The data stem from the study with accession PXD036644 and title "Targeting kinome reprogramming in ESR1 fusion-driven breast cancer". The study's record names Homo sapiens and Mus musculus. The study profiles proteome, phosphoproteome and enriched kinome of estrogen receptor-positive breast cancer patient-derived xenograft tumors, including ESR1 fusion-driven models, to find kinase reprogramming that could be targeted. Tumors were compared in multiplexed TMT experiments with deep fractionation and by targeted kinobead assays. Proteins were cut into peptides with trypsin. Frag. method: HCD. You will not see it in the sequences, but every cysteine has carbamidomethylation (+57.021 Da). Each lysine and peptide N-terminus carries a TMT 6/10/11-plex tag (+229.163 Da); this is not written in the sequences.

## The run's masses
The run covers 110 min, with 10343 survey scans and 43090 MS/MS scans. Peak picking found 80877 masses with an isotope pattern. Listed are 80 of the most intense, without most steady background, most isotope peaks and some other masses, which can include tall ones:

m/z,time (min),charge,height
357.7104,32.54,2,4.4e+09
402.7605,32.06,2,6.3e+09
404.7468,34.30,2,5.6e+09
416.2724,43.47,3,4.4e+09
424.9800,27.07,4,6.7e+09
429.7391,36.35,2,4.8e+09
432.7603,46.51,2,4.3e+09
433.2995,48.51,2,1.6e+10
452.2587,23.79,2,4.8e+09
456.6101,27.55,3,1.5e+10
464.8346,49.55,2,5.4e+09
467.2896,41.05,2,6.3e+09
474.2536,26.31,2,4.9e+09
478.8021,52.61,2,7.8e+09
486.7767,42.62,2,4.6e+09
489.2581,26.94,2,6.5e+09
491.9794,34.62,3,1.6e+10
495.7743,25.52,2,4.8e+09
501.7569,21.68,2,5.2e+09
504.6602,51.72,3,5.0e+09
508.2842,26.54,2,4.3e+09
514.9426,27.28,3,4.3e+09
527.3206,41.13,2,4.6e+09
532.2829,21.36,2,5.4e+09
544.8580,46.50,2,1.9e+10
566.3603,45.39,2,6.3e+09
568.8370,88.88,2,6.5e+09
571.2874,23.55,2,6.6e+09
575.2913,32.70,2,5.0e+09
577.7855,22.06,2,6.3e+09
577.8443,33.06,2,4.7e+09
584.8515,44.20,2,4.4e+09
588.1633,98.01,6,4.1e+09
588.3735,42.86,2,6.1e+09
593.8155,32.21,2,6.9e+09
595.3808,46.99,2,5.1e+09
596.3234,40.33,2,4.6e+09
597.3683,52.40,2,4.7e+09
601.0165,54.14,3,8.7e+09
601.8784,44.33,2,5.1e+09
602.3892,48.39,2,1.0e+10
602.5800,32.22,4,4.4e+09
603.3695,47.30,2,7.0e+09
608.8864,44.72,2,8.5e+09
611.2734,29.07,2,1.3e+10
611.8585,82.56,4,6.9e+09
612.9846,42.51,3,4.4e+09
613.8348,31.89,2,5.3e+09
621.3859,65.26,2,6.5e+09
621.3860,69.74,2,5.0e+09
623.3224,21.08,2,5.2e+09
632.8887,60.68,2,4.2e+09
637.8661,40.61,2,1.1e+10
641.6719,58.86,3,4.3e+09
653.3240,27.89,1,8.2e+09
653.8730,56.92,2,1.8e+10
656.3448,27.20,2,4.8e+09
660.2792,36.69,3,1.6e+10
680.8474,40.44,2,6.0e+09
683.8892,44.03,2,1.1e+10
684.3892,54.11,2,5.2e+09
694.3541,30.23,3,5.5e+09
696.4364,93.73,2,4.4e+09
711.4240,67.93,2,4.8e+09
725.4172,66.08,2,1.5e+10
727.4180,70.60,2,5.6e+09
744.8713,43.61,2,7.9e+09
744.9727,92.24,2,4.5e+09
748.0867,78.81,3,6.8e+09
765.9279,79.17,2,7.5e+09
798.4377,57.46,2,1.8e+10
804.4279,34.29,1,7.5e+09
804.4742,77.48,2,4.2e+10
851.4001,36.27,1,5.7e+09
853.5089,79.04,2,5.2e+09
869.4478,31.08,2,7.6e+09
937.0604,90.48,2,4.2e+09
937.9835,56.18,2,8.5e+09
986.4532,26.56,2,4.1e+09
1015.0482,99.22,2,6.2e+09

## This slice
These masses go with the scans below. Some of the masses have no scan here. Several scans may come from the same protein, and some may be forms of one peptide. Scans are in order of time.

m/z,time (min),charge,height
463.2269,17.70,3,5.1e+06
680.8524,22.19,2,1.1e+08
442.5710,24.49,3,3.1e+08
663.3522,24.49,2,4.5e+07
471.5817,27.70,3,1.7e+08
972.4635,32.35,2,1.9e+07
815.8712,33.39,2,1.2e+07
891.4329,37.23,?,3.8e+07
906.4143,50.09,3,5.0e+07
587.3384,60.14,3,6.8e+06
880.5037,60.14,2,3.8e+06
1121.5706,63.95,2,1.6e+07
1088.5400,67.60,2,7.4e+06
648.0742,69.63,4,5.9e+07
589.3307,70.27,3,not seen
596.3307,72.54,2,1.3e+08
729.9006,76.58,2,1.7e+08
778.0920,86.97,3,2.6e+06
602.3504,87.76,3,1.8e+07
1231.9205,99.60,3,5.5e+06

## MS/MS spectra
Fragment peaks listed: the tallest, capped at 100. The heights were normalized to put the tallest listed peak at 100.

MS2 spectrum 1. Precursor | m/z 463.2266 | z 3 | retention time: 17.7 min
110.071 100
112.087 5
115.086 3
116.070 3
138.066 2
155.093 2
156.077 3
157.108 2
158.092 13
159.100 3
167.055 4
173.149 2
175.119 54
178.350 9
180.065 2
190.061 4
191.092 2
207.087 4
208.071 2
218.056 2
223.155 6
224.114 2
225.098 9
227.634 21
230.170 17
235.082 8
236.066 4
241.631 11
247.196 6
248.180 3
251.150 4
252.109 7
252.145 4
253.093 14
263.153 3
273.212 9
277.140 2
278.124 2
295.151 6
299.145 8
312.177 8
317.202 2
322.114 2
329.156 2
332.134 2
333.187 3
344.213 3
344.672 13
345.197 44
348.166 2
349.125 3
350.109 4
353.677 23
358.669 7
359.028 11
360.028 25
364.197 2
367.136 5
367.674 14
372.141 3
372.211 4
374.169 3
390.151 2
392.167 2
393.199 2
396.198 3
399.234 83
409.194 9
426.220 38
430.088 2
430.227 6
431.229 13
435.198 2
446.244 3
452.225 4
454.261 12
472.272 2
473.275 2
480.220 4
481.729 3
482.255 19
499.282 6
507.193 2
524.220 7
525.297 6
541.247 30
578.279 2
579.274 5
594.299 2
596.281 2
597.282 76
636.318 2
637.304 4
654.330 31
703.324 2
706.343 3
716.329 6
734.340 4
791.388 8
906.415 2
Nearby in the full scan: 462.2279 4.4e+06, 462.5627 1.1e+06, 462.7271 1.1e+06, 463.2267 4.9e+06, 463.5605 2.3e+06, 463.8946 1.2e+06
Peptide call: DHDHLDNHR
Probability correct: 99%
Source protein: Eukaryotic elongation factor 2 kinase (EEF2K, O00418, Homo sapiens)
Ions assigned: y1 175.119, y2 312.177, y3 426.220, y4 541.247, y5 654.330, y6 791.388, y6(2+) 396.198, y7 906.415, b1 345.197, b2 482.255, b2(2+) 241.631, b3 597.282, b3(2+) 299.145, b4 734.340, b4(2+) 367.674, b6(2+) 481.729, y1-H2O 157.108, y1-NH3 158.092, y2-NH3 295.151, y3-NH3 409.194, y4-NH3 524.220, y5-H2O 636.318, y5-NH3 637.304, b3-H2O 579.274, b4-H2O 716.329, b4-H2O(2+) 358.669, a1 317.202, a2 454.261, a4 706.343, HL-CO internal 223.155, NH-CO internal 224.114, HD-CO internal 225.098, HL internal 251.150, NH internal 252.109, HD internal 253.093, DNH internal 367.136, HDH internal 390.151, HLDN internal 480.220, H immonium 110.071, R-NH3 immonium 112.087, whole tag 230.170

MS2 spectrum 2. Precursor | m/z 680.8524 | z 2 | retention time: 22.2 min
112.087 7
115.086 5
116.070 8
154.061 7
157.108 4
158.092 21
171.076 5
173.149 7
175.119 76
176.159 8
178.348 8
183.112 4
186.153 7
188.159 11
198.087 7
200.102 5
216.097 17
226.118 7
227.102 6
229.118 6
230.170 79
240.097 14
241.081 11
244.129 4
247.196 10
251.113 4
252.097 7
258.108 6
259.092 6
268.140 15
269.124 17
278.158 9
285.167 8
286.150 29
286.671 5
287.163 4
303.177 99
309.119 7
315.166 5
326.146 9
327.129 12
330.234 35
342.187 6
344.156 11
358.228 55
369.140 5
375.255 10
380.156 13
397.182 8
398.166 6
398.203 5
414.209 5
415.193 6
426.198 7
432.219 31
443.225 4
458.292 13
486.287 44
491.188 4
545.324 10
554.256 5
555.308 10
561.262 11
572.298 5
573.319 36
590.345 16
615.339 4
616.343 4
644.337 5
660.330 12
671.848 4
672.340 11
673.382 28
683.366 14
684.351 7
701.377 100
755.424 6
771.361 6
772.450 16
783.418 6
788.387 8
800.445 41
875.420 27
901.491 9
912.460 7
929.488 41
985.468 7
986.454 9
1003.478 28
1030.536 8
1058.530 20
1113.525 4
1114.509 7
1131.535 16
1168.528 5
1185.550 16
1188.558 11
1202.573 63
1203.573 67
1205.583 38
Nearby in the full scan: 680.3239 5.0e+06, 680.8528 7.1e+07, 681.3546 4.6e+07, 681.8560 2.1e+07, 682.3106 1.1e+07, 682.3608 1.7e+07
Peptide call: QQSQVEEQR
Probability correct: 99%
Source protein: GRIP and coiled-coil domain-containing protein 1 (GCC1, Q96CN9, Homo sapiens)
Ions assigned: y1 175.119, y2 303.177, y3 432.219, y4 561.262, y5 660.330, y6 788.387, y7 875.420, y8 1003.478, b1 358.228, b2 486.287, b3 573.319, b4 701.377, b5 800.445, b6 929.488, b7 1058.530, y1-H2O 157.108, y1-NH3 158.092, y2-H2O 285.167, y2-NH3 286.150, y3-H2O 414.209, y3-NH3 415.193, y6-NH3 771.361, y8-H2O 985.468, y8-NH3 986.454, b3-H2O 555.308, b4-H2O 683.366, b4-NH3 684.351, b5-NH3 783.418, b6-NH3 912.460, a1 330.234, a2 458.292, a3 545.324, a4 673.382, a5 772.450, a6 901.491, a7 1030.536, p-H2O(2+) 671.848, p-NH3(2+) 672.340, QS-H2O internal 198.087, QS internal 216.097, VE internal 229.118, EQ-H2O internal 240.097, EE-H2O internal 241.081, EQ internal 258.108, EE internal 259.092, SQV internal 315.166, QSQ-H2O internal 326.146, QSQ internal 344.156, QSQV internal 443.225, R-NH3 immonium 112.087, whole tag 230.170

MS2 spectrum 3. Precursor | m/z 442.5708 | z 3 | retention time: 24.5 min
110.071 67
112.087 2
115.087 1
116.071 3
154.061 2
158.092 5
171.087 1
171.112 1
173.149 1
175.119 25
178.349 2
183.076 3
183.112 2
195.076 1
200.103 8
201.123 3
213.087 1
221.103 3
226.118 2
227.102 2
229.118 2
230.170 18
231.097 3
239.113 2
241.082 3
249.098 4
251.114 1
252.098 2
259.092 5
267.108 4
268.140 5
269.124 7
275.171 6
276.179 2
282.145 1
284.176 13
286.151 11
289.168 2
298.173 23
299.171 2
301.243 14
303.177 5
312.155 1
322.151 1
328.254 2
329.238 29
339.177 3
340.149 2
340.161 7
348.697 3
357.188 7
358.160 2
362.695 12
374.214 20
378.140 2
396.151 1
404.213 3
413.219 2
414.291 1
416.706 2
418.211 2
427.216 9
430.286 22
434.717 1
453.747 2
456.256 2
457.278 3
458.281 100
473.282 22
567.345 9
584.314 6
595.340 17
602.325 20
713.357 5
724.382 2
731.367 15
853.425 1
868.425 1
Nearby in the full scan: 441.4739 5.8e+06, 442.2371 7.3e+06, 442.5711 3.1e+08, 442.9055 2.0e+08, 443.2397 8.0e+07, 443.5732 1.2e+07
Peptide call: VEHEEVAQR
Probability correct: 99%
Source protein: Transmembrane and coiled-coil domain-containing protein 3 (TMCO3, Q6UWJ1, Homo sapiens)
Ions assigned: y1 175.119, y2 303.177, y3 374.214, y4 473.282, y5 602.325, y6 731.367, y7 868.425, y7(2+) 434.717, b1 329.238, b2 458.281, b3 595.340, b3(2+) 298.173, b4 724.382, b4(2+) 362.695, b5 853.425, b5(2+) 427.216, y1-NH3 158.092, y2-NH3 286.151, y3-NH3 357.188, y4-NH3 456.256, y5-H2O 584.314, y6-H2O 713.357, b3-H2O(2+) 289.168, b5-H2O(2+) 418.211, a1 301.243, a2 430.286, a3 567.345, VA internal 171.112, AQ internal 200.103, EV-CO internal 201.123, EV internal 229.118, EE-CO internal 231.097, EH-CO internal 239.113, EE-H2O internal 241.082, EH-H2O internal 249.098, EE internal 259.092, EH internal 267.108, VAQ internal 299.171, EEV-H2O internal 340.149, EEV internal 358.160, EHE-H2O internal 378.140, EHE internal 396.151, H immonium 110.071, R-NH3 immonium 112.087, whole tag 230.170

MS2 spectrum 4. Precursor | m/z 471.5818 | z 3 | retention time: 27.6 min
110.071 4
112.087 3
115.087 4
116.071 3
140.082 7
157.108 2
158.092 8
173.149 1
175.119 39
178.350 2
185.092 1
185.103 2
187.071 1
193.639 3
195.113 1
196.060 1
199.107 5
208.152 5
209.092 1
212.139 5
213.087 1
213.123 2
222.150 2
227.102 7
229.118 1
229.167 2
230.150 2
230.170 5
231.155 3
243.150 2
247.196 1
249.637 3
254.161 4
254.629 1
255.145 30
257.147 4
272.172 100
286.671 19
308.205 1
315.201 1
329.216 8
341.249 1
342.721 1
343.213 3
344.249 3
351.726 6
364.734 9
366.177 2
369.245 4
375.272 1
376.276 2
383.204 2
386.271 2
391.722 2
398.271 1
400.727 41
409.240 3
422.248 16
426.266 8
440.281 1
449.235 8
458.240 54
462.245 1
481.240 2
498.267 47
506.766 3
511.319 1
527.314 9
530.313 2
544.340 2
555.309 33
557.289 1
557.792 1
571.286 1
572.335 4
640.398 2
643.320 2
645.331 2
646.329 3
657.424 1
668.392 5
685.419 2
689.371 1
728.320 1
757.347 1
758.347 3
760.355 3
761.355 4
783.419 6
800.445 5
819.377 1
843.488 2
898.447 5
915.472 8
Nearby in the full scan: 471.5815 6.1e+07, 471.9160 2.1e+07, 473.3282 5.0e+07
Peptide call: RGELDDPEPR
Probability correct: 99%
Source protein: Eukaryotic elongation factor 2 kinase (EEF2K, O00418, Homo sapiens)
Ions assigned: y1 175.119, y2 272.172, y4 498.267, y4(2+) 249.637, y6 728.320, b1 386.271, b1(2+) 193.639, b2(2+) 222.150, b3 572.335, b3(2+) 286.671, b4 685.419, b4(2+) 343.213, b5 800.445, b5(2+) 400.727, b6 915.472, b6(2+) 458.240, b7(2+) 506.766, b8(2+) 571.286, y1-H2O 157.108, y1-NH3 158.092, y2-H2O 254.161, y2-NH3 255.145, y3-H2O 383.204, y4-NH3 481.240, b2-NH3 426.266, b3-NH3 555.309, b4-NH3 668.392, b5-NH3 783.419, b5-H2O(2+) 391.722, b6-NH3 898.447, b6-H2O(2+) 449.235, a3 544.340, a4 657.424, DP-CO internal 185.092, GE internal 187.071, PE-CO internal 199.107, PE-H2O internal 209.092, DP internal 213.087, PE internal 227.102, LD internal 229.118, R-NH3 immonium 112.087, whole tag 230.170

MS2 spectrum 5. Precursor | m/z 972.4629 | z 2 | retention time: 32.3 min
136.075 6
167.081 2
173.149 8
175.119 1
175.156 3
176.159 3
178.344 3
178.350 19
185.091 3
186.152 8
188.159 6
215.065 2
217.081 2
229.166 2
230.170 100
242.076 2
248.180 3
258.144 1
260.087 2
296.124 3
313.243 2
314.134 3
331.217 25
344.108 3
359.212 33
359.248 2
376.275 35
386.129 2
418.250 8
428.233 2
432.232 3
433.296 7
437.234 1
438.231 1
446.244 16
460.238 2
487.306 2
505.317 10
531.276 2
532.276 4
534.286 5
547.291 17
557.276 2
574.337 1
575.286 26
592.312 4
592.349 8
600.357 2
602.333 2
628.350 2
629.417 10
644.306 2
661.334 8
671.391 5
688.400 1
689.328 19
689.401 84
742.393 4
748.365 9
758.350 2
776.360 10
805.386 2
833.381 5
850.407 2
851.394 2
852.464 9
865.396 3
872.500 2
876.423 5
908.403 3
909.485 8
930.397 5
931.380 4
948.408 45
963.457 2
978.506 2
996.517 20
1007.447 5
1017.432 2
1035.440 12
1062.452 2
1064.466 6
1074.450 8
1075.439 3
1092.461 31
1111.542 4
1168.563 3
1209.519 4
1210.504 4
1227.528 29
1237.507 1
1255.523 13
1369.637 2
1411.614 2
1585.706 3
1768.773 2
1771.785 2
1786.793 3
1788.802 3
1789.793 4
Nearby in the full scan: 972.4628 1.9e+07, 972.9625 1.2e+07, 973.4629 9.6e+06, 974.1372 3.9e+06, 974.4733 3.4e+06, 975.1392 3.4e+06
Peptide call: ESENSGDSGYPSEK
Probability correct: 99%
Source protein: Eukaryotic elongation factor 2 kinase (EEF2K, O00418, Homo sapiens)
Ions assigned: y1 376.275, y2 505.317, y3 592.349, y4 689.401, y5 852.464, y6 909.485, y7 996.517, y8 1111.542, y9 1168.563, y11 1369.637, y13 1585.706, b1 359.212, b2 446.244, b3 575.286, b4 689.328, b5 776.360, b6 833.381, b7 948.408, b8 1035.440, b9 1092.461, b10 1255.523, y1-NH3 359.248, y2-H2O 487.306, y3-H2O 574.337, y4-H2O 671.391, y7-H2O 978.506, b2-H2O 428.233, b3-H2O 557.276, b5-H2O 758.350, b7-H2O 930.397, b7-NH3 931.380, b8-H2O 1017.432, b9-H2O 1074.450, b9-NH3 1075.439, b10-H2O 1237.507, a1 331.217, a2 418.250, a3 547.291, a4 661.334, a5 748.365, a6 805.386, a8 1007.447, a9 1064.466, a10 1227.528, p-H2O(2+) 963.457, PS-H2O internal 167.081, PS internal 185.091, SE internal 217.081, SGD-H2O internal 242.076, SGD internal 260.087, PSE-H2O internal 296.124, PSE internal 314.134, Y immonium 136.075, whole tag 230.170

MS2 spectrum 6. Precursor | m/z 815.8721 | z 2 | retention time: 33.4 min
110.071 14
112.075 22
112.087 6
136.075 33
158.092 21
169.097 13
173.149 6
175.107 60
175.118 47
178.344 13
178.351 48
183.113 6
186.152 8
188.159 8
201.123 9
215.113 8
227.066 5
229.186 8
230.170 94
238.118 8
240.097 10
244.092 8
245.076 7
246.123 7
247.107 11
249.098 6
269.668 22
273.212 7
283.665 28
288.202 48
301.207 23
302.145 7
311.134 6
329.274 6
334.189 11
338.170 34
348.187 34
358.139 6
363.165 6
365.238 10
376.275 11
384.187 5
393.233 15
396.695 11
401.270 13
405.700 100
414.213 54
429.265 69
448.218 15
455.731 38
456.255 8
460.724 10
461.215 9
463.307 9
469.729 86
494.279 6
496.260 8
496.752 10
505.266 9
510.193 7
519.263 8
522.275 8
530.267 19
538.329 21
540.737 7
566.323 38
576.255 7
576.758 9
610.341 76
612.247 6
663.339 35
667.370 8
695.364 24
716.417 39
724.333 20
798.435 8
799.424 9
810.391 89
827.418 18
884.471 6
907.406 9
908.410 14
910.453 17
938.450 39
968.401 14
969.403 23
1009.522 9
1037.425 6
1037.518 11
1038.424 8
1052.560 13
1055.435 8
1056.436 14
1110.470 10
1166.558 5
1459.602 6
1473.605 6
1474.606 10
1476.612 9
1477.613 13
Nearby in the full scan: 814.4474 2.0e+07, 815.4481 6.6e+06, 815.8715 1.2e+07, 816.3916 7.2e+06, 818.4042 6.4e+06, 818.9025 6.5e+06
Peptide call: YESDEDSLGSSGR
Probability correct: 90%
Source protein: Eukaryotic elongation factor 2 kinase (EEF2K, O00418, Homo sapiens)
Ions assigned: y1 175.118, y7 663.339, y9 907.406, b1 393.233, b2 522.275, b4 724.333, b6 968.401, b7 1055.435, y1-NH3 158.092, y2-NH3 215.113, y3-NH3 302.145, b7-H2O 1037.425, a1 365.238, a2 494.279, R-NH3 immonium 112.087, Y immonium 136.075, whole tag 230.170

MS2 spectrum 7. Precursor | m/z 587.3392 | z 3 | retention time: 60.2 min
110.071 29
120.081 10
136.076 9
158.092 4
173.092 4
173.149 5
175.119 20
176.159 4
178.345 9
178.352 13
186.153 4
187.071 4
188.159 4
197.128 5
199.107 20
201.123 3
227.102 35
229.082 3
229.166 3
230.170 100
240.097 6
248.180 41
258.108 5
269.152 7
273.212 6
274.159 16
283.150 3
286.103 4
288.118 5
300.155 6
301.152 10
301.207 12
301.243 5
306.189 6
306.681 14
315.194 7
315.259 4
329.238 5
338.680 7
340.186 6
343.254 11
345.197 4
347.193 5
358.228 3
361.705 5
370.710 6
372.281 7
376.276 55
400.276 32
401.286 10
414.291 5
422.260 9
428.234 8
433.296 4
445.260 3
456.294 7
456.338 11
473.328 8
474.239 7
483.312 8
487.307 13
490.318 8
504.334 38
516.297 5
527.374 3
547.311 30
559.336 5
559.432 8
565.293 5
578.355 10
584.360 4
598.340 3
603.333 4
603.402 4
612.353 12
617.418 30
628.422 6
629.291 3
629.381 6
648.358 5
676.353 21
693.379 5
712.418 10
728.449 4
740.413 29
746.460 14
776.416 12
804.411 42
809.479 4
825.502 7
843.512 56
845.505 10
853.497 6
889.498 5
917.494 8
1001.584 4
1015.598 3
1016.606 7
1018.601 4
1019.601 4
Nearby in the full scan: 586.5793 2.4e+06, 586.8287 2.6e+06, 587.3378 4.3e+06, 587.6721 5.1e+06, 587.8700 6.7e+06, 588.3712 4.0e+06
Peptide call: AVM[Oxidation]EQIPEIQK
Probability correct: 99%
Source protein: Exportin-5 (XPO5, Q9HAV4, Homo sapiens)
Ions assigned: y1 376.276, y2 504.334, y3 617.418, y4 746.460, y5 843.512, y5(2+) 422.260, b1 301.207, b2 400.276, b3 547.311, b4 676.353, b5 804.411, b6 917.494, y2-NH3 487.307, y4-H2O 728.449, y5-H2O 825.502, b3-CH4SO 483.312, b4-CH4SO 612.353, b5-CH4SO 740.413, b6-CH4SO 853.497, a1 273.212, a2 372.281, a4 648.358, a5 776.416, a6 889.498, IPE internal 340.186, whole tag 230.170

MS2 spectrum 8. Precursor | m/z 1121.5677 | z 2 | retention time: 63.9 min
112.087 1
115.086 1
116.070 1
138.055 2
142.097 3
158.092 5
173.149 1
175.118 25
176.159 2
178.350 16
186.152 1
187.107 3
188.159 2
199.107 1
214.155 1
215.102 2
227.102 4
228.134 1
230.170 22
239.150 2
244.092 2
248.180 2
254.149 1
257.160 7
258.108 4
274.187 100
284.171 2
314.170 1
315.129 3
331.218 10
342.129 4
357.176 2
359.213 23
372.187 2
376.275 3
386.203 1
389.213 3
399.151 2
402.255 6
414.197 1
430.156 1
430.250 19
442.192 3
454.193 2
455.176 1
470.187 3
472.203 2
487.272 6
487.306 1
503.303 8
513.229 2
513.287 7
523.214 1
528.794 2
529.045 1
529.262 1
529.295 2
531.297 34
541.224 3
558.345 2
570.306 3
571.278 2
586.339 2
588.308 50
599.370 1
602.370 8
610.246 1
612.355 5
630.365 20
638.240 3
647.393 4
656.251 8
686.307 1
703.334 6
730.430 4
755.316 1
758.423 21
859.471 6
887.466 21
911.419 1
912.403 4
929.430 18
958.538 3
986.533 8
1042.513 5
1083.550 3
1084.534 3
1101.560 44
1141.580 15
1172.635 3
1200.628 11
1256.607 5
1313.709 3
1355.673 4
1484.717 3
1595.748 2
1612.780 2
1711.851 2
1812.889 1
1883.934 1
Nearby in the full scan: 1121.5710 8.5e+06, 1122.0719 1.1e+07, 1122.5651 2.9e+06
Peptide call: EATVQEVDVIPEDGAADVR
Probability correct: 99%
Source protein: Putative GTP-binding protein 6 (GTPBP6, O43824, Homo sapiens)
Ions assigned: y1 175.118, y2 274.187, y3 389.213, y6 588.308, y7 703.334, y9 929.430, y10 1042.513, y11 1141.580, y12 1256.607, y13 1355.673, y14 1484.717, y15 1612.780, y17 1812.889, y18 1883.934, b1 359.213, b2 430.250, b3 531.297, b4 630.365, b5 758.423, b6 887.466, b7 986.533, b8 1101.560, b9 1200.628, b10 1313.709, b14 1711.851, y1-NH3 158.092, y2-NH3 257.160, y3-NH3 372.187, y6-NH3 571.278, y7-NH3 686.307, y9-H2O 911.419, y9-NH3 912.403, y15-NH3 1595.748, b3-H2O 513.287, b4-H2O 612.355, b8-H2O 1083.550, b8-NH3 1084.534, a1 331.218, a2 402.255, a3 503.303, a4 602.370, a5 730.430, a6 859.471, a7 958.538, a9 1172.635, VD-CO internal 187.107, PE-CO internal 199.107, VD internal 215.102, PE internal 227.102, VQ internal 228.134, DGA internal 244.092, QE internal 258.108, VDV internal 314.170, DGAA internal 315.129, PED internal 342.129, VQE internal 357.176, PEDG internal 399.151, PEDGA internal 470.187, QEVD internal 472.203, PEDGAA internal 541.224, R-NH3 immonium 112.087, whole tag 230.170

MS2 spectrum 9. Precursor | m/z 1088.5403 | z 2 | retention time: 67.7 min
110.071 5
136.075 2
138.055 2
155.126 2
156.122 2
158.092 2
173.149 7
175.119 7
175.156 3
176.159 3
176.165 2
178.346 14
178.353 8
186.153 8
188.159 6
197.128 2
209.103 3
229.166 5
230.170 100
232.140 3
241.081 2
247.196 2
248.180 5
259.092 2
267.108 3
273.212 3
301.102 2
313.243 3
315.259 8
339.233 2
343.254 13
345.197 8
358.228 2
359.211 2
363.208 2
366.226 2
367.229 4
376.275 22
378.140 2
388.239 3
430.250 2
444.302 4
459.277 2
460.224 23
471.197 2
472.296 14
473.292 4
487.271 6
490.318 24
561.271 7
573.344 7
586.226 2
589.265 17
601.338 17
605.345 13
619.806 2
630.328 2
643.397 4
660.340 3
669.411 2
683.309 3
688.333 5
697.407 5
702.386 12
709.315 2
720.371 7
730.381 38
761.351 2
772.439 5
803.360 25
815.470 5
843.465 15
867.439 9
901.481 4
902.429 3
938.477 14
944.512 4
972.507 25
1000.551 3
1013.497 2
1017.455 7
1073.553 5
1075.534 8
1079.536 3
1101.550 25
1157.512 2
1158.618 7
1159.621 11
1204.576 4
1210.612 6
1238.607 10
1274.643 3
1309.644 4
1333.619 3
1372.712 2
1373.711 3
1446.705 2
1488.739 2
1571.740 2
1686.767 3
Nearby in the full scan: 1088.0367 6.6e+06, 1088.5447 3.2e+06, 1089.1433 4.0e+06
Peptide call: LEEEIEEHAFDDNK
Probability correct: 99%
Source protein: Transmembrane and coiled-coil domain-containing protein 3 (TMCO3, Q6UWJ1, Homo sapiens)
Ions assigned: y1 376.275, y2 490.318, y3 605.345, y4 720.371, y5 867.439, y6 938.477, y7 1075.534, y8 1204.576, y9 1333.619, y10 1446.705, b1 343.254, b2 472.296, b3 601.338, b4 730.381, b5 843.465, b6 972.507, b7 1101.550, b8 1238.607, b8(2+) 619.806, b9 1309.644, b11 1571.740, b12 1686.767, y2-NH3 473.292, a1 315.259, a2 444.302, a3 573.344, a4 702.386, a5 815.470, a6 944.512, a7 1073.553, a8 1210.612, p-H2O(2+) 1079.536, HA internal 209.103, EE-H2O internal 241.081, EE internal 259.092, EH internal 267.108, HAFD internal 471.197, H immonium 110.071, whole tag 230.170

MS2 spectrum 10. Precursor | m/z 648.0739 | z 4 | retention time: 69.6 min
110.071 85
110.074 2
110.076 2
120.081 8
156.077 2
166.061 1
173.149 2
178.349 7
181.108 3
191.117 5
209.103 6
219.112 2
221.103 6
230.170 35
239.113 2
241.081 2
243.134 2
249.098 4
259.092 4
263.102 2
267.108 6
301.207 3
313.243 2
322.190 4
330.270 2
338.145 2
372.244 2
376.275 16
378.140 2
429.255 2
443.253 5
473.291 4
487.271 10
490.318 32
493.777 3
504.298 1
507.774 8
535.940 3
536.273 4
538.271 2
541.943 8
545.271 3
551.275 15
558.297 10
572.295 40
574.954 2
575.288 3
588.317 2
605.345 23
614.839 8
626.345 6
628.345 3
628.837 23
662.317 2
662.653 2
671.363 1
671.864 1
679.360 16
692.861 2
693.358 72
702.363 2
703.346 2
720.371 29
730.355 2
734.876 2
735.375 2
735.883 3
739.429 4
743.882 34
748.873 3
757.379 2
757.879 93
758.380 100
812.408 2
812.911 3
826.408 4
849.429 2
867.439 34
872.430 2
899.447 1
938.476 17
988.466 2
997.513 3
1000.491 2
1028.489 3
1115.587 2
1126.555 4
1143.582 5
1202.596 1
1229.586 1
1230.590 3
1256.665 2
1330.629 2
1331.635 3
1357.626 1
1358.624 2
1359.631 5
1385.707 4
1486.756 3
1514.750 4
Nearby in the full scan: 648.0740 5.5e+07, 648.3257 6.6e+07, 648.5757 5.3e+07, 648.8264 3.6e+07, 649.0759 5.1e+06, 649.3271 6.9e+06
Relative to scan 9, this peptide measures about 413.20 Da heavier. Shared peaks include scan 9's y1, y2, y3, y4, y5 and y6. Shifted by that mass, divided by the ion's charge: that scan's b4 to 1143.582 (b8 here), b5 to 1256.665 (b9 here), b6 to 1385.707 (b10 here), b7 to 1514.750 (b11 here), b8(2+) to 826.408 (b12(2+) here).
Peptide call: AADRLEEEIEEHAFDDNK
Probability correct: 99%
Source protein: Transmembrane and coiled-coil domain-containing protein 3 (TMCO3, Q6UWJ1, Homo sapiens)
Ions assigned: y1 376.275, y2 490.318, y3 605.345, y4 720.371, y5 867.439, y6 938.476, y7(2+) 538.271, b1 301.207, b2 372.244, b3 487.271, b4(2+) 322.190, b6(2+) 443.253, b7(2+) 507.774, b8 1143.582, b8(2+) 572.295, b9 1256.665, b9(2+) 628.837, b10 1385.707, b10(2+) 693.358, b11 1514.750, b11(2+) 757.879, b12(2+) 826.408, b12(3+) 551.275, b13(3+) 574.954, b15(3+) 662.317, y2-NH3 473.291, y3-NH3 588.317, y4-H2O 702.363, y4-NH3 703.346, y5-H2O 849.429, b4-NH3 626.345, b5-NH3 739.429, b7-NH3 997.513, b8-NH3 1126.555, b11-H2O(2+) 748.873, a8 1115.587, a11 1486.756, HA-CO internal 181.108, AF-CO internal 191.117, HA internal 209.103, AF internal 219.112, EH-CO internal 239.113, EE-H2O internal 241.081, LE internal 243.134, EH-H2O internal 249.098, EE internal 259.092, FD internal 263.102, EH internal 267.108, EHA internal 338.145, H immonium 110.071, F immonium 120.081, whole tag 230.170, b13(3+)+i 575.288, b15(3+)+i 662.653, b11(2+)+i 758.380

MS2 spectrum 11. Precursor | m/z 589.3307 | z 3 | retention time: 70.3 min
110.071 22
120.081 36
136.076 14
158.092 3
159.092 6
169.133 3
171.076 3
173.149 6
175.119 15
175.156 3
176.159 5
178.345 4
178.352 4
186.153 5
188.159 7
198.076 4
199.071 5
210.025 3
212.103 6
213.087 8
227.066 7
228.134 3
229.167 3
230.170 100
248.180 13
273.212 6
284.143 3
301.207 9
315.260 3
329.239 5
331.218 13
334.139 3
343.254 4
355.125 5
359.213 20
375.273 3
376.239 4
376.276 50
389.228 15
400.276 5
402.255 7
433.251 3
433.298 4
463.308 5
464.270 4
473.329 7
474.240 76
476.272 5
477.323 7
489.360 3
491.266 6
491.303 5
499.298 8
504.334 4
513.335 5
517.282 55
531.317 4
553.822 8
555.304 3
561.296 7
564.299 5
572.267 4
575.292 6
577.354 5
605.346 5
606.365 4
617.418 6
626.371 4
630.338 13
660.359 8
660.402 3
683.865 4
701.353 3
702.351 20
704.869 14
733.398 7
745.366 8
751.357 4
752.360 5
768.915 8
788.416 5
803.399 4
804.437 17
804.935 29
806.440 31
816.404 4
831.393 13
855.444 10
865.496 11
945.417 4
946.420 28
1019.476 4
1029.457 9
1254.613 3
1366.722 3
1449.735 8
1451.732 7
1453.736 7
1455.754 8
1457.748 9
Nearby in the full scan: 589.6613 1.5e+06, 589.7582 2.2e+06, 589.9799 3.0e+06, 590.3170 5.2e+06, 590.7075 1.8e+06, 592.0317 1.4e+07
Peptide call: AVMEQIPEIQK with a sodium ion in place of a proton (+21.982 Da) (unlocalised)
Probability correct: 40%
Source protein: Exportin-5 (XPO5, Q9HAV4, Homo sapiens), if the peptide is right
Ions assigned: y1 376.276, y2 504.334, y3 617.418, y5 865.496, y5(2+) 433.251, y7(2+) 553.822, y9 1366.722, y9(2+) 683.865, y10(2+) 733.398, b1 301.207, b2 400.276, b3 531.317, b4 660.359, b5 788.416, a1 273.212, whole tag 230.170

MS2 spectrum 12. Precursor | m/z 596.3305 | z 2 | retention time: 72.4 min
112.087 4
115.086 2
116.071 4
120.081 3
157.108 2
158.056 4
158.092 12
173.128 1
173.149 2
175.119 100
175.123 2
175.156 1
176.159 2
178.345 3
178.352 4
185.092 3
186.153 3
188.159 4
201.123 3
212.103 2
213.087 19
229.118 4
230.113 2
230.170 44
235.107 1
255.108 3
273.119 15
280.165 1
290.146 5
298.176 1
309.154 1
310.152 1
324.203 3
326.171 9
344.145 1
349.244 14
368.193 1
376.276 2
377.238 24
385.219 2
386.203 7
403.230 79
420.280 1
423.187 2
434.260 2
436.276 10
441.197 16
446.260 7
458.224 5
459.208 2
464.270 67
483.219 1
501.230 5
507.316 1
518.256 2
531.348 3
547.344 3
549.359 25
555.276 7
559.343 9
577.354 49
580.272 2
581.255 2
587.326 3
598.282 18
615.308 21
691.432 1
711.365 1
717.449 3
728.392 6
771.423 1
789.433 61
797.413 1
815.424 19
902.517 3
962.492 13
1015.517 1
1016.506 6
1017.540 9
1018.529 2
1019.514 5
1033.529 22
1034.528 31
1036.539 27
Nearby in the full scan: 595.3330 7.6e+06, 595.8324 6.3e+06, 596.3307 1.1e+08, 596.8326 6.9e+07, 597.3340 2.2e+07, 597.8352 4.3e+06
Peptide call: FSIPDLDR
Probability correct: 99%
Source protein: Protein DPCD (DPCD, Q9BVM2, Homo sapiens)
Ions assigned: y1 175.119, y2 290.146, y3 403.230, y4 518.256, y5 615.308, y6 728.392, y7 815.424, b1 377.238, b2 464.270, b3 577.354, b5 789.433, b6 902.517, b7 1017.540, y1-H2O 157.108, y1-NH3 158.092, y2-NH3 273.119, y3-H2O 385.219, y3-NH3 386.203, y4-NH3 501.230, y5-NH3 598.282, y6-NH3 711.365, y7-H2O 797.413, b2-H2O 446.260, b3-H2O 559.343, b5-H2O 771.423, a1 349.244, a2 436.276, a3 549.359, p-H2O(2+) 587.326, SI-CO internal 173.128, PD-CO internal 185.092, SI internal 201.123, PD internal 213.087, DL internal 229.118, SIP-H2O internal 280.165, SIP internal 298.176, IPD internal 326.171, DLD internal 344.145, PDLD internal 441.197, R-NH3 immonium 112.087, F immonium 120.081, whole tag 230.170

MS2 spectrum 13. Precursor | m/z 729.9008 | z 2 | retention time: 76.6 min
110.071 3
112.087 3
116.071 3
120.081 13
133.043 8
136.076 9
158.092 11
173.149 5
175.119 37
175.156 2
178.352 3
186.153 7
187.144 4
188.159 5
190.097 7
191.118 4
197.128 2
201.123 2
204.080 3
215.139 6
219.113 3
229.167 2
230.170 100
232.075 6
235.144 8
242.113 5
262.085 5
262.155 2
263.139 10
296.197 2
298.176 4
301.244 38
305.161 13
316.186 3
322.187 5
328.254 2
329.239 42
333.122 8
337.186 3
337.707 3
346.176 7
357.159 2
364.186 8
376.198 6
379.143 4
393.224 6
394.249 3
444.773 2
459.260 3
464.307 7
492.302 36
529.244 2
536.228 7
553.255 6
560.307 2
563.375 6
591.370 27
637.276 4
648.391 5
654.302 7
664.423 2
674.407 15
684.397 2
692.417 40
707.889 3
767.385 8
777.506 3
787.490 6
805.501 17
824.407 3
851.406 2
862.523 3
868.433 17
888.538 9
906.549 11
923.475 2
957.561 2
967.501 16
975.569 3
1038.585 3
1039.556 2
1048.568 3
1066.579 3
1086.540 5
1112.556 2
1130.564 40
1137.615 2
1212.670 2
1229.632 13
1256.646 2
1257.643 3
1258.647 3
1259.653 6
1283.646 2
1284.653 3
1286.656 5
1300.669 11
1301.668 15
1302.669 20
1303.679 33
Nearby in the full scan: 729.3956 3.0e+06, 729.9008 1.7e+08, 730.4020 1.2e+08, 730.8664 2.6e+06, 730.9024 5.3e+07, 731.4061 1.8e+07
Peptide call: VYVTLTCAFR
Probability correct: 99%
Source protein: Beta-arrestin-1 (ARRB1, P49407, Homo sapiens) (or a close relative)
Ions assigned: y1 175.119, y2 322.187, y3 393.224, y4 553.255, y5 654.302, y6 767.385, y7 868.433, y8 967.501, y9 1130.564, b1 329.239, b2 492.302, b3 591.370, b4 692.417, b5 805.501, b6 906.549, b7 1066.579, b8 1137.615, y1-NH3 158.092, y2-NH3 305.161, y3-NH3 376.198, y4-NH3 536.228, y5-NH3 637.276, y7-NH3 851.406, y9-H2O 1112.556, b4-H2O 674.407, b5-H2O 787.490, b6-H2O 888.538, b7-H2O 1048.568, a1 301.244, a2 464.307, a3 563.375, a4 664.423, a5 777.506, a7 1038.585, TL-CO internal 187.144, AF-CO internal 191.118, TL-H2O internal 197.128, VT internal 201.123, CA-CO internal 204.080, TL internal 215.139, AF internal 219.113, CA internal 232.075, YV-CO internal 235.144, TC internal 262.085, YV internal 263.139, TLT-H2O internal 298.176, TLT internal 316.186, TCA internal 333.122, YVT-H2O internal 346.176, YVT internal 364.186, CAF internal 379.143, R-NH3 immonium 112.087, F immonium 120.081, C(cam) immonium 133.043, Y immonium 136.076, whole tag 230.170

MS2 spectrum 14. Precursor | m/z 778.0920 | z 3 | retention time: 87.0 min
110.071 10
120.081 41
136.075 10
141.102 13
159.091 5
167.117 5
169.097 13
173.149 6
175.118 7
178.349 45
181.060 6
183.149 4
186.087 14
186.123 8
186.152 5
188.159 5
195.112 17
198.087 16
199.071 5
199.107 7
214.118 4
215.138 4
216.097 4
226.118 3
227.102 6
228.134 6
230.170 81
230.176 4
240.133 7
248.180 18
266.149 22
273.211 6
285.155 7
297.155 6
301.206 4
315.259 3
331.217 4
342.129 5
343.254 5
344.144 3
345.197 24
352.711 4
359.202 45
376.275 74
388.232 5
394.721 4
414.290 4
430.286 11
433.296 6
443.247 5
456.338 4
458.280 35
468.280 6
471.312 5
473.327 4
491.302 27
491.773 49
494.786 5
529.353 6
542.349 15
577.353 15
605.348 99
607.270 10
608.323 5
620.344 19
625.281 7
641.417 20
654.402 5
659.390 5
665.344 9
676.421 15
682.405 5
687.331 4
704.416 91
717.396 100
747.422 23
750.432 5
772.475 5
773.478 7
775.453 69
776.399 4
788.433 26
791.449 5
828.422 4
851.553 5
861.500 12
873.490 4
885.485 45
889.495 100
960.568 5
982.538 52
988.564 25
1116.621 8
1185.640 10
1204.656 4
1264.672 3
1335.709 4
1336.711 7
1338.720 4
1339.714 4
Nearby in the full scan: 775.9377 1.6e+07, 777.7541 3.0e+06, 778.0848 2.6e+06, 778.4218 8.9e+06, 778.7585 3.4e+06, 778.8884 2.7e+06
Peptide call: DLFVANVQSFPPAPEDK
Probability correct: 99%
Source protein: Beta-arrestin-1 (ARRB1, P49407, Homo sapiens)
Ions assigned: y1 376.275, y2 491.302, y3 620.344, y4 717.396, y4(2+) 359.202, y5 788.433, y5(2+) 394.721, y6 885.485, y6(2+) 443.247, y7 982.538, y7(2+) 491.773, b1 345.197, b2 458.280, b3 605.348, b4 704.416, b5 775.453, b6 889.495, b7 988.564, b8 1116.621, b9-H2O 1185.640, a2 430.286, a3 577.353, a4 676.421, a6 861.500, a7 960.568, PA-CO internal 141.102, PP-CO internal 167.117, PA internal 169.097, AN internal 186.087, NV-CO internal 186.123, PP internal 195.112, QS-H2O internal 198.087, PE-CO internal 199.107, NV internal 214.118, QS internal 216.097, PE internal 227.102, VQ internal 228.134, PPA internal 266.149, VAN internal 285.155, PED internal 342.129, PPAPED internal 607.270, F immonium 120.081, whole tag 230.170

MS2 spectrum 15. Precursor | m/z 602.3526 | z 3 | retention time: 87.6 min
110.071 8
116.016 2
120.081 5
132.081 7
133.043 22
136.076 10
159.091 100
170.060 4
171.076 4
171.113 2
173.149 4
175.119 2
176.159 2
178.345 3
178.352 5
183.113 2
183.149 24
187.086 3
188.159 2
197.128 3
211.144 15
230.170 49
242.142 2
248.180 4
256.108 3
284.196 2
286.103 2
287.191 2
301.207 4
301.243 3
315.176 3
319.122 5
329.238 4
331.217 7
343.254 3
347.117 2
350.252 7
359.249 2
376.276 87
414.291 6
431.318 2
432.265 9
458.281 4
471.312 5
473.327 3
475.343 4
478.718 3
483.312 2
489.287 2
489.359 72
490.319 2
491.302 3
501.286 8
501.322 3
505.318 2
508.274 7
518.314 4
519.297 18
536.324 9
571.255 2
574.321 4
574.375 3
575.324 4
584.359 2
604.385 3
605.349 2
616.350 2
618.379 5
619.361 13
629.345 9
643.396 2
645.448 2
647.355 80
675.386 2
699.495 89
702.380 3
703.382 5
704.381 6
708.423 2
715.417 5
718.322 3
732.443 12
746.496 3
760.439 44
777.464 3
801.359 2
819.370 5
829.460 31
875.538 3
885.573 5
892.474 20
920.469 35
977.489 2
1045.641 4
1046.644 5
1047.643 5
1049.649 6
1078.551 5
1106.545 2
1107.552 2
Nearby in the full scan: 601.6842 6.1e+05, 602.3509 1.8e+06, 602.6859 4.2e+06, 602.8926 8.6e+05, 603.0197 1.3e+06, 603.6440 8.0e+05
Peptide call: TTSQLCWPLLK
Probability correct: 99%
Source protein: Exportin-5 (XPO5, Q9HAV4, Homo sapiens)
Ions assigned: y1 376.276, y2 489.359, y4 699.495, y4(2+) 350.252, y5 885.573, b1 331.217, b2 432.265, b3 519.297, b4 647.355, b5 760.439, b6 920.469, b7 1106.545, y1-NH3 359.249, b3-H2O 501.286, b4-H2O 629.345, a3 491.302, a4 619.361, a5 732.443, a6 892.474, a7 1078.551, PL-CO internal 183.149, PL internal 211.144, CW-CO internal 319.122, CW internal 347.117, C(cam) immonium 133.043, W immonium 159.091, whole tag 230.170, b7+i 1107.552

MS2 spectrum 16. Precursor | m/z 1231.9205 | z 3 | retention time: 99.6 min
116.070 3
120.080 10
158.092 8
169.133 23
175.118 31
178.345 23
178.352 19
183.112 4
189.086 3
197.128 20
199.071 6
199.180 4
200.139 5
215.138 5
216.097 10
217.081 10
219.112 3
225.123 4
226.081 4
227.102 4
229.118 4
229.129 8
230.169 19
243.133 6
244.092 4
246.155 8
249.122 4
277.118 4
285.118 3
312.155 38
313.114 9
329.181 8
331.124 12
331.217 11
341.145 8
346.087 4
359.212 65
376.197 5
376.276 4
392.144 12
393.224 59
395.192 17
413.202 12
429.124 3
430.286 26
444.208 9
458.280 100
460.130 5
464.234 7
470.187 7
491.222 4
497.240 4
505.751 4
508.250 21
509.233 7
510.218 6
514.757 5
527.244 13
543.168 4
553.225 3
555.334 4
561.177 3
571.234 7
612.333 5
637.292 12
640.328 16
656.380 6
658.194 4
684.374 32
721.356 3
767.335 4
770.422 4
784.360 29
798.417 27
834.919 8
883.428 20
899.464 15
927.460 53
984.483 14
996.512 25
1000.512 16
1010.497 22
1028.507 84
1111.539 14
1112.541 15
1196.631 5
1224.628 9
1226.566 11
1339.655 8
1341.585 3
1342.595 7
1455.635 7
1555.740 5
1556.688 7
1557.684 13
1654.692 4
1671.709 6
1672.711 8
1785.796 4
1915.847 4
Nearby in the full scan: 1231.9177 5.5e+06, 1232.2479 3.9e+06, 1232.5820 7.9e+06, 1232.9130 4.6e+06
Peptide call: EVPENETPVDTNLIELDTNDDDIVFEDFAR
Probability correct: 99%
Source protein: Beta-arrestin-1 (ARRB1, P49407, Homo sapiens)
Ions assigned: y1 175.118, y2 246.155, y3 393.224, y4 508.250, y5 637.292, y6 784.360, y7 883.428, y8 996.512, y9 1111.539, y10 1226.566, y11 1341.585, y12 1455.635, y13 1556.688, y14 1671.709, b1 359.212, b2 458.280, b3 555.334, b4 684.374, b5 798.417, b6 927.460, b7 1028.507, b9 1224.628, b10 1339.655, y1-NH3 158.092, y2-NH3 229.129, y3-NH3 376.197, y4-NH3 491.222, y6-NH3 767.335, y14-NH3 1654.692, b7-H2O 1010.497, a1 331.217, a2 430.286, a4 656.380, a5 770.422, a6 899.464, a7 1000.512, a9 1196.631, VP-CO internal 169.133, DT-CO internal 189.086, VP internal 197.128, DT-H2O internal 199.071, IE-CO internal 215.138, TN internal 216.097, DT internal 217.081, FA internal 219.112, IE-H2O internal 225.123, EN-H2O internal 226.081, PE internal 227.102, LD internal 229.118, IE internal 243.133, EN internal 244.092, FE-CO internal 249.122, FE internal 277.118, PVD internal 312.155, DTN-H2O internal 313.114, TNL internal 329.181, DTN internal 331.124, PEN internal 341.145, DDD internal 346.087, FED internal 392.144, TPVD internal 413.202, DTNL internal 444.208, NDDD internal 460.130, PENE internal 470.187, PVDTN internal 527.244, PENET internal 571.234, PVDTNL internal 640.328, F immonium 120.080, whole tag 230.169, y9+i 1112.541, y14+i 1672.711

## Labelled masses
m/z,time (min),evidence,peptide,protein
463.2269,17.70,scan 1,DHDHLDNHR,EEF2K
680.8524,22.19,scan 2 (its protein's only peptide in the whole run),QQSQVEEQR,GCC1 (rests on one peptide)
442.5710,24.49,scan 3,VEHEEVAQR,TMCO3
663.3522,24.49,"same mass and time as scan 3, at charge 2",VEHEEVAQR,TMCO3
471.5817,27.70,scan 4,RGELDDPEPR,EEF2K
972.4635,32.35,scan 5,ESENSGDSGYPSEK,EEF2K
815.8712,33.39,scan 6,YESDEDSLGSSGR,EEF2K
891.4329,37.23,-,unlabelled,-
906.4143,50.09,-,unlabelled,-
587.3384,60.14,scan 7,AVM[Oxidation]EQIPEIQK,XPO5
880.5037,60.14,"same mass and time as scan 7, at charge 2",AVM[Oxidation]EQIPEIQK,XPO5
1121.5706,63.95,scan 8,EATVQEVDVIPEDGAADVR,GTPBP6
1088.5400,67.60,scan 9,LEEEIEEHAFDDNK,TMCO3
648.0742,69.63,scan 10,AADRLEEEIEEHAFDDNK,TMCO3
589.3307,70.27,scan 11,AVMEQIPEIQK with a sodium ion in place of a proton (+21.982 Da) (unlocalised) (only a guess),"XPO5, if the peptide is right"
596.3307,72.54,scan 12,FSIPDLDR,DPCD
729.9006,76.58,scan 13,VYVTLTCAFR,ARRB1 (or a close relative)
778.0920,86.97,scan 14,DLFVANVQSFPPAPEDK,ARRB1
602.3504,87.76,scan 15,TTSQLCWPLLK,XPO5
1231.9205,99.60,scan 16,EVPENETPVDTNLIELDTNDDDIVFEDFAR,ARRB1

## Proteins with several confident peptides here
- Scans 1, 4, 5 and 6: 4 peptides of Eukaryotic elongation factor 2 kinase (EEF2K, O00418, Homo sapiens). These scans cover residues 425-457 and 468-480 of its 725 residues.
- Scans 3, 9 and 10: 3 peptides of Transmembrane and coiled-coil domain-containing protein 3 (TMCO3, Q6UWJ1, Homo sapiens). These scans cover residues 23-31 and 190-207 of its 677 residues.
- Scans 7 and 15: 2 peptides of Exportin-5 (XPO5, Q9HAV4, Homo sapiens). These scans cover residues 1047-1057 and 1113-1123 of its 1204 residues. Scan 11 may belong here too.
- Scans 13, 14 and 16: 3 peptides of Beta-arrestin-1 (ARRB1, P49407, Homo sapiens). These scans cover residues 53-62, 78-94 and 364-393 of its 418 residues. 1 of the peptides could also come from a close relative.